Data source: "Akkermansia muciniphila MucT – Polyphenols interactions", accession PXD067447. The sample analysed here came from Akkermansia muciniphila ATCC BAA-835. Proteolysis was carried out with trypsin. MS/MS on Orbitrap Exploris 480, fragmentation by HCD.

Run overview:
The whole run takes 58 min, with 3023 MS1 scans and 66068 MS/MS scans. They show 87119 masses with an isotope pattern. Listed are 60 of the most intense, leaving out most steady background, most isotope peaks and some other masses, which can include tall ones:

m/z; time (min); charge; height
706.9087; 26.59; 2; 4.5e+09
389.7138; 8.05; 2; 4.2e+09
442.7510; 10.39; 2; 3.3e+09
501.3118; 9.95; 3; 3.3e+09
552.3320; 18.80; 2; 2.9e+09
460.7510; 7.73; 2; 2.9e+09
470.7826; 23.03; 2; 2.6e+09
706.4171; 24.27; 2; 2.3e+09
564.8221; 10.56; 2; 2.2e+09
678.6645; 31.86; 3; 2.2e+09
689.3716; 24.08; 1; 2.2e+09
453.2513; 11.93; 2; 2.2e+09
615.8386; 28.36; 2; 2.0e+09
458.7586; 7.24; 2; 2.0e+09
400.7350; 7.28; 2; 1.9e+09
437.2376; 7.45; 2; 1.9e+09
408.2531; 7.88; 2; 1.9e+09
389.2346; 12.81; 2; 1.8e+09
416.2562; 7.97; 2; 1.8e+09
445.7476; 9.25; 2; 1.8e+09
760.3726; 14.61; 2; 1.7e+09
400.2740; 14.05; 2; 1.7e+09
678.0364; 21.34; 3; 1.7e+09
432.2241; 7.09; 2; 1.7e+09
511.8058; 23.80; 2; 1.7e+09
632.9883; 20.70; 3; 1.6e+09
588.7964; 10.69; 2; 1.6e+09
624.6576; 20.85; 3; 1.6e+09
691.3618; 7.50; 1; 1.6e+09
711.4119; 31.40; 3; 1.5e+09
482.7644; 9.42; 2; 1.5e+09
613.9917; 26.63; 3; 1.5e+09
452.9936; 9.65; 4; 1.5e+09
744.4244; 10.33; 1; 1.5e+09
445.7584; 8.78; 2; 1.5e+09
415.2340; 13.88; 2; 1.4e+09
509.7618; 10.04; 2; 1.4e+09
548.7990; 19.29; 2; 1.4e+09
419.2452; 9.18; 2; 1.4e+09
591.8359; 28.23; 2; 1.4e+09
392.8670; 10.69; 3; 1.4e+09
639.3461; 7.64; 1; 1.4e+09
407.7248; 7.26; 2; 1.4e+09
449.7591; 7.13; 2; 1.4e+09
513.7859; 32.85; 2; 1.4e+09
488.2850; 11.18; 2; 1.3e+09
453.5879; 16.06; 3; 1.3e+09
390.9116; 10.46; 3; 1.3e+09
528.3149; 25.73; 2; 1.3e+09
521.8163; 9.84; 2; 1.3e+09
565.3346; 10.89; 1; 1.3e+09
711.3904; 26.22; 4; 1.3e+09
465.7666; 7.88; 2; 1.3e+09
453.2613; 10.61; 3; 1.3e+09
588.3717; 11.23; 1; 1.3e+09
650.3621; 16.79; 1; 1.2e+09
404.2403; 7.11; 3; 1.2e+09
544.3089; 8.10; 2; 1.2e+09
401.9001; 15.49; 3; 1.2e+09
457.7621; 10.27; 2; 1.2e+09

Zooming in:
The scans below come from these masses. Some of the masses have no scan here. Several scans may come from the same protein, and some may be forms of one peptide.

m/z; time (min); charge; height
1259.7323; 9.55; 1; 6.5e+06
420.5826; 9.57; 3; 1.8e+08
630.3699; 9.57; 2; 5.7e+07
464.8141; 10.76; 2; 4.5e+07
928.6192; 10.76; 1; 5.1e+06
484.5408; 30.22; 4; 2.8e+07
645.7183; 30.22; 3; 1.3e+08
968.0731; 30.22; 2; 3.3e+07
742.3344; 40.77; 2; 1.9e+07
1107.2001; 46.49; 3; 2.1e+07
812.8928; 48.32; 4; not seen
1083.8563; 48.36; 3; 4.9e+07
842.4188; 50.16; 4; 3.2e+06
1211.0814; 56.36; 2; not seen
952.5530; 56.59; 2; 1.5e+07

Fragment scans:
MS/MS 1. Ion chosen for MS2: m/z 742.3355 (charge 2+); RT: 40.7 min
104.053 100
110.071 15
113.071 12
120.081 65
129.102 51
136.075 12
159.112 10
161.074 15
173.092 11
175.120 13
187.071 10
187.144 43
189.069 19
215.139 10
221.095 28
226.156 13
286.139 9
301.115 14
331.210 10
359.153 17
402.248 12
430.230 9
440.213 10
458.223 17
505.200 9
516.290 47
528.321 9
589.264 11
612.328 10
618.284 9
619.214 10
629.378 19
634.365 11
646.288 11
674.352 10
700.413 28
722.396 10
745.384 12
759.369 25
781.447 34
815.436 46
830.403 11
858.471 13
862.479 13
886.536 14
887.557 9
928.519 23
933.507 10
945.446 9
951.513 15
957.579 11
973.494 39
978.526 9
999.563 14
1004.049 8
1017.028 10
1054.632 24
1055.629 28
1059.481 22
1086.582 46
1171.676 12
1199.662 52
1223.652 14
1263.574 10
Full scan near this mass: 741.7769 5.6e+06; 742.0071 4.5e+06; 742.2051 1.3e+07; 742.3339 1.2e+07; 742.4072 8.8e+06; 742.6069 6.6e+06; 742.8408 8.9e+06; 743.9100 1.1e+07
Peak annotations: immonium M (104.053) | immonium F (120.081) | b2 (173.092) | y2 (221.095) | int. GEV (286.139) | int. ADN (301.115) | b4 (359.153) | a5 (430.230) | b5-H2O (440.213) | b5 (458.223) | b6 (589.264) | b7 (646.288) | b8 (759.369) | b9 (830.403) | b10 (945.446) | b11 (1059.481) | b13 (1263.574)
Ranking:
#1 ATGEVMGIADNFGMA (prob. 99%)
Protein: Carbamoyl phosphate synthase large chain (carB, B2UPH5)

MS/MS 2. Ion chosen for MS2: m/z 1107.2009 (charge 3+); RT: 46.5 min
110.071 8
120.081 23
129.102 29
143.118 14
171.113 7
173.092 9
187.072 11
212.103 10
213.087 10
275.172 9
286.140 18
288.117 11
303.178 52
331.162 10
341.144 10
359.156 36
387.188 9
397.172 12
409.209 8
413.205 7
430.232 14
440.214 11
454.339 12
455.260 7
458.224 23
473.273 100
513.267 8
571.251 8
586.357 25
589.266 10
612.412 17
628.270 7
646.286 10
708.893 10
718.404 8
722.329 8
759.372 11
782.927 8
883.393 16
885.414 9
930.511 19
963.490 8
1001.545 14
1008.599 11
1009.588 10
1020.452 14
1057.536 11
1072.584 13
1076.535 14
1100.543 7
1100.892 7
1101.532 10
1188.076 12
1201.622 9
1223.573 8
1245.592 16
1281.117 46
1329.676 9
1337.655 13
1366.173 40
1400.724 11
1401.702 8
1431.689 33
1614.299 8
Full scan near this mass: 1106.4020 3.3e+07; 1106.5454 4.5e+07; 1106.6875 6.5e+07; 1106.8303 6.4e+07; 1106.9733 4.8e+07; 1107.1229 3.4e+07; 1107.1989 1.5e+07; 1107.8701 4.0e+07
Relative to scan 1, the neutral mass is about 1835.92 Da heavier. The peaks in common include that scan's b2, b4, b5, b6, b7 and b8.
Peak annotations: immonium F (120.081) | y1-H2O (129.102) | int. GI-CO (143.118) | int. GI (171.113) | b2 (173.092) | int. GE (187.072) | b3-H2O (212.103) | y3 (275.172) | int. GEV (286.140) | int. TGE (288.117) | a4 (331.162) | b4-H2O (341.144) | b4 (359.156) | int. TGEV (387.188) | a5 (430.232) | b5-H2O (440.214) | y5-H2O (455.260) | b5 (458.224) | y5 (473.273) | b6-H2O (571.251) | y6 (586.357) | b6 (589.266) | b7-H2O (628.270) | b7 (646.286) | b8 (759.372) | y9 (930.511) | y18++ (963.490) | y10 (1001.545) | y20++ (1057.536) | y11 (1072.584) | prec-NH3+++ (1101.532) | y22++ (1188.076) | y12 (1201.622) | y23++ (1245.592) | y24++ (1281.117) | y13 (1329.676) | y25++ (1337.655) | y26++ (1366.173) | y14 (1400.724) | y27++ (1431.689)
Ranking:
#1 ATGEVMGIADNFGMAYYKAQEAAGC(+71.04)ILPTAGK (prob. 70%)
Protein: Carbamoyl phosphate synthase large chain (carB, B2UPH5), if the peptide is right

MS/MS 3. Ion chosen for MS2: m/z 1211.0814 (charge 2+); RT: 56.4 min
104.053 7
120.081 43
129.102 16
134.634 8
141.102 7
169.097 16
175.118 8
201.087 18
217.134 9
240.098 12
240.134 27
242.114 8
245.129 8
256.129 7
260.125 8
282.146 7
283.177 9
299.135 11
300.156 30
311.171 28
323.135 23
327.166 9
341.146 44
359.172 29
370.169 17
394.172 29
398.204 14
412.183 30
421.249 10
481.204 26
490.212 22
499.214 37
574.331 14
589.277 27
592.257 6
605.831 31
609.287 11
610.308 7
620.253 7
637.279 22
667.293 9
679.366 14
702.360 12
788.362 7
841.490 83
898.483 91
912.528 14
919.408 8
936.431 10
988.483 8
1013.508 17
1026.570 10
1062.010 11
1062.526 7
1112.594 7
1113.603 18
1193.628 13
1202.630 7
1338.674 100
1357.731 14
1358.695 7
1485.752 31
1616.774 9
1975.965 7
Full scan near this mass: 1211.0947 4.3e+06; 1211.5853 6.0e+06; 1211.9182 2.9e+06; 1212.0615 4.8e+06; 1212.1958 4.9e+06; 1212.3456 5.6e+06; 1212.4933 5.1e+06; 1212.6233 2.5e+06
Peak annotations: immonium M (104.053) | immonium F (120.081) | y1 (175.118) | b2 (201.087) | b3-H2O (282.146) | b3 (300.156) | int. PFN (359.172) | int. PFNM (490.212) | y5 (589.277) | int. PFNMF (637.279) | y6 (702.360) | b7-NH3 (788.362) | y8 (898.483) | b8-NH3 (919.408) | b8 (936.431) | y9 (1013.508) | y12 (1338.674) | y13 (1485.752) | y14 (1616.774)
Ranking:
#1 EAVFPFNMFPEVDPVLGPEMR (prob. 99%)
Protein: Carbamoyl phosphate synthase large chain (carB, B2UPH5)

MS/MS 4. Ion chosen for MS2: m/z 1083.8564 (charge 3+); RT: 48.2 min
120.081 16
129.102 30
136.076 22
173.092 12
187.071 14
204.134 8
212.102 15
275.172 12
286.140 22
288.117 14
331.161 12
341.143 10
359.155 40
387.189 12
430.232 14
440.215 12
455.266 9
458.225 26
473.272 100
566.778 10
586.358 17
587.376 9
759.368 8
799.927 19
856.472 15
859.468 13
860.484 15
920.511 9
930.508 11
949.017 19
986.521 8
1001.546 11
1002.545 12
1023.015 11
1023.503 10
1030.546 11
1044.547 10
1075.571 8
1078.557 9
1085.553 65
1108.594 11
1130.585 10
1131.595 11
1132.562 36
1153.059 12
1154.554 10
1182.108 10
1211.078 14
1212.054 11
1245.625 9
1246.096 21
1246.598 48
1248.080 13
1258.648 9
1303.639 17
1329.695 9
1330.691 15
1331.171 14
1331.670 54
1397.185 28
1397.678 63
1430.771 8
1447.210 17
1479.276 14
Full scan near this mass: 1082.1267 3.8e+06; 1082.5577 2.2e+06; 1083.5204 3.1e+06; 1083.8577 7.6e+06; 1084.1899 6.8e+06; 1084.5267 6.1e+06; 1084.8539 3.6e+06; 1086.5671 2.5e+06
Peak annotations: immonium F (120.081) | y1-H2O (129.102) | immonium Y (136.076) | b2 (173.092) | y2 (204.134) | b3-H2O (212.102) | y3 (275.172) | int. GEV (286.140) | int. TGE (288.117) | a4 (331.161) | b4-H2O (341.143) | b4 (359.155) | int. TGEV (387.189) | a5 (430.232) | b5-H2O (440.215) | y5-H2O (455.266) | b5 (458.225) | y5 (473.272) | y6 (586.358) | b8 (759.368) | y9 (859.468) | y10 (930.508) | y11 (1001.546) | y11 M+1 (1002.545) | y12 (1130.585) | y12 M+1 (1131.595) | y13 (1258.648) | y14 (1329.695) | y14 M+1 (1330.691)
Ranking:
#1 ATGEVMGIADNFGMAYYKAQEAAGCILPTAGK picked at isotope +1 (prob. 55%)
#2 ATGEVMGIADN(+0.98)FGMAYYKAQEAAGCILPTAGK (prob. 30%)
Protein: Carbamoyl phosphate synthase large chain (carB, B2UPH5)

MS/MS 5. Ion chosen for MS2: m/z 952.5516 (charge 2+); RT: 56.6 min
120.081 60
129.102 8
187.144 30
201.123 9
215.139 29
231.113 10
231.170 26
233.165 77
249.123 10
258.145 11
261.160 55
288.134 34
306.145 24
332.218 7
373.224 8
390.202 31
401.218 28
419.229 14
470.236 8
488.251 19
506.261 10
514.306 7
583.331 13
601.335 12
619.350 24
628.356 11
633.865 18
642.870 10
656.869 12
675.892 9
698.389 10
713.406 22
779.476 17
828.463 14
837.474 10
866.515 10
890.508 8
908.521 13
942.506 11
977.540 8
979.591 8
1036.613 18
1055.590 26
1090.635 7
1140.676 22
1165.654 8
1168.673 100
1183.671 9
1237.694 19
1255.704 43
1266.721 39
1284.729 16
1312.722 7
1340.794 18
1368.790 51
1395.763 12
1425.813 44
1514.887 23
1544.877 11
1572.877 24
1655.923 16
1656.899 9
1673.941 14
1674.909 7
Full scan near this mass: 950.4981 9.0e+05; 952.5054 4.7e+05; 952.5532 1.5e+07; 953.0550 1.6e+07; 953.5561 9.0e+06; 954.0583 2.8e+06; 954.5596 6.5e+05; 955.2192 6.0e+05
Peak annotations: immonium F (120.081) | int. TI-CO (187.144) | int. IS (201.123) | int. TI (215.139) | int. FT-H2O (231.113) | y2 (231.170) | a2 (233.165) | int. FT (249.123) | int. SLG (258.145) | b2 (261.160) | int. GFT-H2O (288.134) | int. GFT (306.145) | y3 (332.218) | b3 (390.202) | int. LGFT (419.229) | b11-H2O++ (619.350) | b11++ (628.356) | b12-H2O++ (675.892) | b13++ (713.406) | b15-H2O++ (828.463) | b15++ (837.474) | b8 (942.506) | b9 (1055.590) | a10 (1140.676) | b10 (1168.673) | b11-H2O (1237.694) | b11 (1255.704) | a12 (1340.794) | b12 (1368.790) | b13 (1425.813) | y14 (1514.887) | a14 (1544.877) | b14 (1572.877) | b15-H2O (1655.923) | b15-NH3 (1656.899) | b15 (1673.941)
Ranking:
#1 FIEPIARDLISLGFTIV (prob. 99%)
Protein: Carbamoyl phosphate synthase large chain (carB, B2UPH5)

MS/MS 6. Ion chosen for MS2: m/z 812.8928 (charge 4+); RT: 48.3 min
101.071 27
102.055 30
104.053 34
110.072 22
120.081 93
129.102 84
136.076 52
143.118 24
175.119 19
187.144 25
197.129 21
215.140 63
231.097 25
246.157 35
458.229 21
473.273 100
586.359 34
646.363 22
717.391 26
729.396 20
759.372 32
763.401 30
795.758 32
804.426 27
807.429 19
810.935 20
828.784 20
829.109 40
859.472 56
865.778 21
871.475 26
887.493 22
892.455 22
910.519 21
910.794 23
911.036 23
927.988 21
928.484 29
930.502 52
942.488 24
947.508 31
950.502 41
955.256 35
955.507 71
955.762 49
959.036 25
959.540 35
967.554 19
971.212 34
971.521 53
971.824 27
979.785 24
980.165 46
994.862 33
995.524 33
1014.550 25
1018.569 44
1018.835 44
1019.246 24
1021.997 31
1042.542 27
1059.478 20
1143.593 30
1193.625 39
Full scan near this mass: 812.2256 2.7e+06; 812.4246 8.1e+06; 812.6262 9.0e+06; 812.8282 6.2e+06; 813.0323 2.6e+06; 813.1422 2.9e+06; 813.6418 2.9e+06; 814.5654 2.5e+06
Compared with scan 1, the neutral mass is about 1764.89 Da heavier. Shared peaks include that scan's b5, b8 and b11.
Peak annotations: immonium Q (101.071) | immonium E (102.055) | immonium M (104.053) | immonium F (120.081) | y1-H2O (129.102) | immonium Y (136.076) | b5 (458.229) | y5 (473.273) | y6 (586.359) | y15++ (729.396) | b8 (759.372) | y16++ (810.935) | y9 (859.472) | y17++ (892.455) | y18++ (927.988) | y18++ M+1 (928.484) | y10 (930.502) | y20++ (1021.997) | b11 (1059.478)
Ranking:
#1 ATGEVMGIADNFGMAYYKAQEAAGCILPTAGK (prob. 90%)
Protein: Carbamoyl phosphate synthase large chain (carB, B2UPH5)

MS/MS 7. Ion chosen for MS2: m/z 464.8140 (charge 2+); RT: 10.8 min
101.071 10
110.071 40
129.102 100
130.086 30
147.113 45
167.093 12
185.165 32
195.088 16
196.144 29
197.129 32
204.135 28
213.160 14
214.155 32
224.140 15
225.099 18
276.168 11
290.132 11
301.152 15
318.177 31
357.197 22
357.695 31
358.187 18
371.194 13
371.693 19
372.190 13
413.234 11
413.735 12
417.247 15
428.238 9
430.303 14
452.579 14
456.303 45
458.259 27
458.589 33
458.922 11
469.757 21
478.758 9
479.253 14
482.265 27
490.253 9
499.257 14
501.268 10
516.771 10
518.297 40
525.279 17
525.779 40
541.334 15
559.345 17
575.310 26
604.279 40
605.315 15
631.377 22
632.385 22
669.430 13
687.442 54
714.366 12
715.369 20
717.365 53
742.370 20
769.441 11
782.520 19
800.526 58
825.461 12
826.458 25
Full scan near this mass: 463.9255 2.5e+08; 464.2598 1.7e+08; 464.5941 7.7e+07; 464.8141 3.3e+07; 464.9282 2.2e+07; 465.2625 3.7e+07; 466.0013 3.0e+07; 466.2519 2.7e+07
Peak annotations: y1-H2O (129.102) | y1-NH3 (130.086) | y1 (147.113) | y4 (430.303) | prec-NH3++ (456.303) | y5-H2O (541.334) | y5 (559.345) | b6 (669.430) | y6 (687.442) | b7 (782.520) | y7 (800.526)
Ranking:
#1 KLKELGLK (prob. 99%)
Protein: Carbamoyl phosphate synthase large chain (carB, B2UPH5)
Likely also present: QLVSHGHITVNGK (3+, m/z 463.93): y2 (204.135) | y3 (318.177) | y4 (417.247) | y5 (518.297) | y6 (631.377) | y8 (825.461)

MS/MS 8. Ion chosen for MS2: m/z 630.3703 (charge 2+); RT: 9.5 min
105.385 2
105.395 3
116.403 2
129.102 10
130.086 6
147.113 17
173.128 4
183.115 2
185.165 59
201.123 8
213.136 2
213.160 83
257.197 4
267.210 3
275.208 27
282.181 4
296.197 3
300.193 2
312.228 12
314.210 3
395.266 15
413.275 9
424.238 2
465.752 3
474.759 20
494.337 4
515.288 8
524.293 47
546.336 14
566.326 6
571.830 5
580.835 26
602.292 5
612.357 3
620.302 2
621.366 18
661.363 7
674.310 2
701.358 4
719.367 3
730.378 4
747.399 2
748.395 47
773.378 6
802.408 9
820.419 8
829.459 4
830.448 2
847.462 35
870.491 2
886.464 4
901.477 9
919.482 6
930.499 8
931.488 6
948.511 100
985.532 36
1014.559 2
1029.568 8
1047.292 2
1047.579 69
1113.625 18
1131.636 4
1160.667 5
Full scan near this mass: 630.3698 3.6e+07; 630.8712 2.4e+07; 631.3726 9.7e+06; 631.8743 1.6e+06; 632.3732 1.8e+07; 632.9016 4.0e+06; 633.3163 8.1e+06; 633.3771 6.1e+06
Peak annotations: y1-H2O (129.102) | y1-NH3 (130.086) | y1 (147.113) | int. VT-CO (173.128) | int. VT-H2O (183.115) | a2 (185.165) | int. VT (201.123) | b2 (213.160) | y2-H2O (257.197) | y2 (275.208) | int. VTV-H2O (282.181) | int. LVT-H2O (296.197) | int. VTV (300.193) | b3 (312.228) | int. LVT (314.210) | b4-H2O (395.266) | b4 (413.275) | y7++ (424.238) | y8-H2O++ (465.752) | y8++ (474.759) | b5-H2O (494.337) | y9-H2O++ (515.288) | y9++ (524.293) | y4 (546.336) | y10-H2O++ (571.830) | y10++ (580.835) | prec-H2O++ (621.366) | y5 (661.363) | y6-H2O (730.378) | y6 (748.395) | y7-H2O (829.459) | y7 (847.462) | y8-H2O (930.499) | y8-NH3 (931.488) | y8 (948.511) | b9 (985.532) | y9-H2O (1029.568) | y9 (1047.579) | b10 (1113.625) | y10 (1160.667)
Ranking:
#1 VLVTVSDRDKK (prob. 99%)
Protein: Carbamoyl phosphate synthase large chain (carB, B2UPH5)

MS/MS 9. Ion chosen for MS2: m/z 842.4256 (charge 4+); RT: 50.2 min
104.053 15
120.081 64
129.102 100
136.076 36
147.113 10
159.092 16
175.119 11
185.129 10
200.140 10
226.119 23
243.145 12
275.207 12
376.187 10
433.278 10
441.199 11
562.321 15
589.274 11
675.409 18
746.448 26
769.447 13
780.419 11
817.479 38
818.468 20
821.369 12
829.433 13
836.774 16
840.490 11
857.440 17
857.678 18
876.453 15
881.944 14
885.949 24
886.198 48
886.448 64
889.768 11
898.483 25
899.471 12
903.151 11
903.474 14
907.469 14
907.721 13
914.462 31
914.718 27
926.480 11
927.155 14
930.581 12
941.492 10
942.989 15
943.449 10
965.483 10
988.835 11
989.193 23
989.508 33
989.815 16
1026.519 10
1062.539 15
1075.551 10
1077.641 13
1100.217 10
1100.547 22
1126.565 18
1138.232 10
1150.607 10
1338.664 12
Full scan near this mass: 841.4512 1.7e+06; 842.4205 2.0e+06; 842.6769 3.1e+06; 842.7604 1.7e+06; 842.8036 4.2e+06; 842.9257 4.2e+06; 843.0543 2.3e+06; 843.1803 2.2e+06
Peak annotations: none
Ranking: unassigned

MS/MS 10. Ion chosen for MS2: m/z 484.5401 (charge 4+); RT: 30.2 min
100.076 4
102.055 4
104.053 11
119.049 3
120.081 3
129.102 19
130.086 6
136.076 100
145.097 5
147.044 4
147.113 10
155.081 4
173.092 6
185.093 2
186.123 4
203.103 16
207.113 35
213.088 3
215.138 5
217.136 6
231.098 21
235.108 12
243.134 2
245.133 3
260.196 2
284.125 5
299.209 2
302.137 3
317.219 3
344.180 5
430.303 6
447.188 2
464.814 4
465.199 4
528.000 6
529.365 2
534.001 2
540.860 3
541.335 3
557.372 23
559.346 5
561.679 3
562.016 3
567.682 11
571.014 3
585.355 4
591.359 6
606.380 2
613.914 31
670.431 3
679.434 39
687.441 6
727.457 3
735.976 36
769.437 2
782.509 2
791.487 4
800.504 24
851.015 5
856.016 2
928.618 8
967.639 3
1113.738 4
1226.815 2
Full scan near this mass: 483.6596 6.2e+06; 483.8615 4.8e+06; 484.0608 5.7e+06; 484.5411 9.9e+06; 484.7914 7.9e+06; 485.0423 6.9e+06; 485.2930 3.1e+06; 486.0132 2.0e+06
Against scan 7, the neutral mass is about 1006.52 Da heavier. Shared peaks include scan 7's y1, y4, y5 and y6.
Peak annotations: immonium E (102.055) | immonium M (104.053) | y1-H2O (129.102) | y1-NH3 (130.086) | immonium Y (136.076) | int. AT-CO (145.097) | y1 (147.113) | int. AT-H2O (155.081) | int. AT (173.092) | int. GK (186.123) | int. TE-CO (203.103) | a2 (207.113) | int. TE-H2O (213.088) | int. EI-CO (215.138) | int. IM-CO (217.136) | int. TE (231.098) | b2 (235.108) | int. EI (243.134) | int. IM (245.133) | y2 (260.196) | int. ATE-H2O (284.125) | y3-H2O (299.209) | int. ATE (302.137) | y3 (317.219) | int. TEI (344.180) | y4 (430.303) | b4-H2O (447.188) | y8++ (464.814) | b4 (465.199) | y14+++ (534.001) | y5-H2O (541.335) | y10++ (557.372) | y5 (559.346) | y15+++ (567.682) | y16+++ (591.359) | y11++ (613.914) | y12-H2O++ (670.431) | y12++ (679.434) | y6 (687.441) | y13-NH3++ (727.457) | y13++ (735.976) | y7-H2O (782.509) | y14-H2O++ (791.487) | y14++ (800.504) | y15++ (851.015) | y8 (928.618) | y10 (1113.738) | y11 (1226.815)
Ranking:
#1 YATEIMLGKKLKELGLK (prob. 99%)
Protein: Carbamoyl phosphate synthase large chain (carB, B2UPH5)

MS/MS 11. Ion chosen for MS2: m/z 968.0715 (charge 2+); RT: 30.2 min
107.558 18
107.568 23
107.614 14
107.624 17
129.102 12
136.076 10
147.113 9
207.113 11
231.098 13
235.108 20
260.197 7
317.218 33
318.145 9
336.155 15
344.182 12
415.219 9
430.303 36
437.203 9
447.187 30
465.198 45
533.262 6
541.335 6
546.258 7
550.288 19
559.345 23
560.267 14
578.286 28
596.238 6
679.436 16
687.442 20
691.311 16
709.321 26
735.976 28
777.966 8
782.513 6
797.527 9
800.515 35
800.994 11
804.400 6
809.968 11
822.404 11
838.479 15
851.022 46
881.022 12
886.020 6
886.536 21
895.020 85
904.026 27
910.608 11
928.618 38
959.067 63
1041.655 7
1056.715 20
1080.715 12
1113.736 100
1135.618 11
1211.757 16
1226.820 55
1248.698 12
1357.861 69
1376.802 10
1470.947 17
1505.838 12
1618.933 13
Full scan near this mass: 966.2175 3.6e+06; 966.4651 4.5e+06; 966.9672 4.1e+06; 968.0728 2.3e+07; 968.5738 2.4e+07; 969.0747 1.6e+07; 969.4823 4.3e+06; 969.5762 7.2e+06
The same neutral mass as scan 10, in a different charge state and at about the same time. Shared peaks include scan 10's y5, y6, y8, y10, y11, y12++, y13++ and y15++.
Peak annotations: y1-H2O (129.102) | immonium Y (136.076) | y1 (147.113) | a2 (207.113) | int. TE (231.098) | b2 (235.108) | y2 (260.197) | y3 (317.218) | b3-H2O (318.145) | b3 (336.155) | int. TEI (344.182) | int. ATEI (415.219) | y4 (430.303) | a4 (437.203) | b4-H2O (447.187) | b4 (465.198) | y5-H2O (541.335) | a5 (550.288) | y5 (559.345) | b5-H2O (560.267) | b5 (578.286) | y12++ (679.436) | y6 (687.442) | b6-H2O (691.311) | b6 (709.321) | y13++ (735.976) | y7-H2O (782.513) | b7-H2O (804.400) | b14++ (809.968) | b7 (822.404) | b15++ (838.479) | y15++ (851.022) | b16-H2O++ (886.020) | y16++ (886.536) | b16++ (895.020) | y8-H2O (910.608) | y8 (928.618) | prec-H2O++ (959.067) | y9 (1056.715) | y10 (1113.736) | b10 (1135.618) | y11 (1226.820) | b11 (1248.698) | y12 (1357.861) | b12 (1376.802) | y13 (1470.947) | b13 (1505.838) | b14 (1618.933)
Ranking:
#1 YATEIMLGKKLKELGLK (prob. 99%)
Protein: Carbamoyl phosphate synthase large chain (carB, B2UPH5)

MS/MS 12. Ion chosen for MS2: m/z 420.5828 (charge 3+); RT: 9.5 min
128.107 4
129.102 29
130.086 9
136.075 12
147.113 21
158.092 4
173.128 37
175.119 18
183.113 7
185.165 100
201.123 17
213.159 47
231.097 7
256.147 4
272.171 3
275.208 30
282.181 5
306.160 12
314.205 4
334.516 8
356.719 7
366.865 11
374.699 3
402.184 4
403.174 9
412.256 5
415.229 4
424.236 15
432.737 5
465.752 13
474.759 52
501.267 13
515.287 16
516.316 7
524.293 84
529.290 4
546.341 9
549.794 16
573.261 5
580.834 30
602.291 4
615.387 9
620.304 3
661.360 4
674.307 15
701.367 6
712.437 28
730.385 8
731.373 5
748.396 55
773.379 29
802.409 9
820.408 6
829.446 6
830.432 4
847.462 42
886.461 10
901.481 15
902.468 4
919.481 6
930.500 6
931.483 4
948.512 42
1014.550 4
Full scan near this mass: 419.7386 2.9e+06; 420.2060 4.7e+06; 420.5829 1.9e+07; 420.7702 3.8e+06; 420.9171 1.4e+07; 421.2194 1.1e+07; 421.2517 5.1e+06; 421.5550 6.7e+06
Same neutral mass as scan 8, in a different charge state and at about the same time. Shared peaks include scan 8's y5, y6, y7, y7++, y8, y8++, y9++ and y10++.
Peak annotations: y1-H2O (129.102) | y1-NH3 (130.086) | y1 (147.113) | int. VT-CO (173.128) | int. VT-H2O (183.113) | a2 (185.165) | int. VT (201.123) | b2 (213.159) | y2 (275.208) | int. LVT (314.205) | y6++ (374.699) | y7-H2O++ (415.229) | y7++ (424.236) | y8-H2O++ (465.752) | y8++ (474.759) | y9-H2O++ (515.287) | y9++ (524.293) | y4 (546.341) | y10++ (580.834) | y5 (661.360) | y6-H2O (730.385) | y6-NH3 (731.373) | y6 (748.396) | y7-H2O (829.446) | y7-NH3 (830.432) | y7 (847.462) | y8-H2O (930.500) | y8-NH3 (931.483) | y8 (948.512)
Ranking:
#1 VLVTVSDRDKK (prob. 99%)
Protein: Carbamoyl phosphate synthase large chain (carB, B2UPH5)

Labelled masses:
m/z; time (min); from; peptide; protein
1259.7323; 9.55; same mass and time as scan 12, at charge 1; VLVTVSDRDKK; carB
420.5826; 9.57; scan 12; VLVTVSDRDKK; carB
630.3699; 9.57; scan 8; VLVTVSDRDKK; carB
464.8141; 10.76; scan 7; KLKELGLK; carB
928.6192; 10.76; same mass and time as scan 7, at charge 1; KLKELGLK; carB
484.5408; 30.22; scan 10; YATEIMLGKKLKELGLK; carB
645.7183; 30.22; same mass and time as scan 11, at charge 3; YATEIMLGKKLKELGLK; carB
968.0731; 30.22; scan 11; YATEIMLGKKLKELGLK; carB
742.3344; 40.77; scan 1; ATGEVMGIADNFGMA; carB
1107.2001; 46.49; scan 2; ATGEVMGIADNFGMAYYKAQEAAGC(+71.04)ILPTAGK (uncertain); carB, if the peptide is right
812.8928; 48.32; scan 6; ATGEVMGIADNFGMAYYKAQEAAGCILPTAGK; carB
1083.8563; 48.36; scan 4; ATGEVMGIADNFGMAYYKAQEAAGCILPTAGK picked at isotope +1 (modification uncertain); carB
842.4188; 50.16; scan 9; unlabelled; -
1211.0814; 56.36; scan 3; EAVFPFNMFPEVDPVLGPEMR; carB
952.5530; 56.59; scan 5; FIEPIARDLISLGFTIV; carB

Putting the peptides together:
- Scans 1, 3, 4, 5, 6, 7, 8, 10, 11 and 12: 7 peptides of Carbamoyl phosphate synthase large chain (carB, B2UPH5). These scans cover residues 857-873 and 884-964 of its 1064 residues. Scan 2 may belong here too.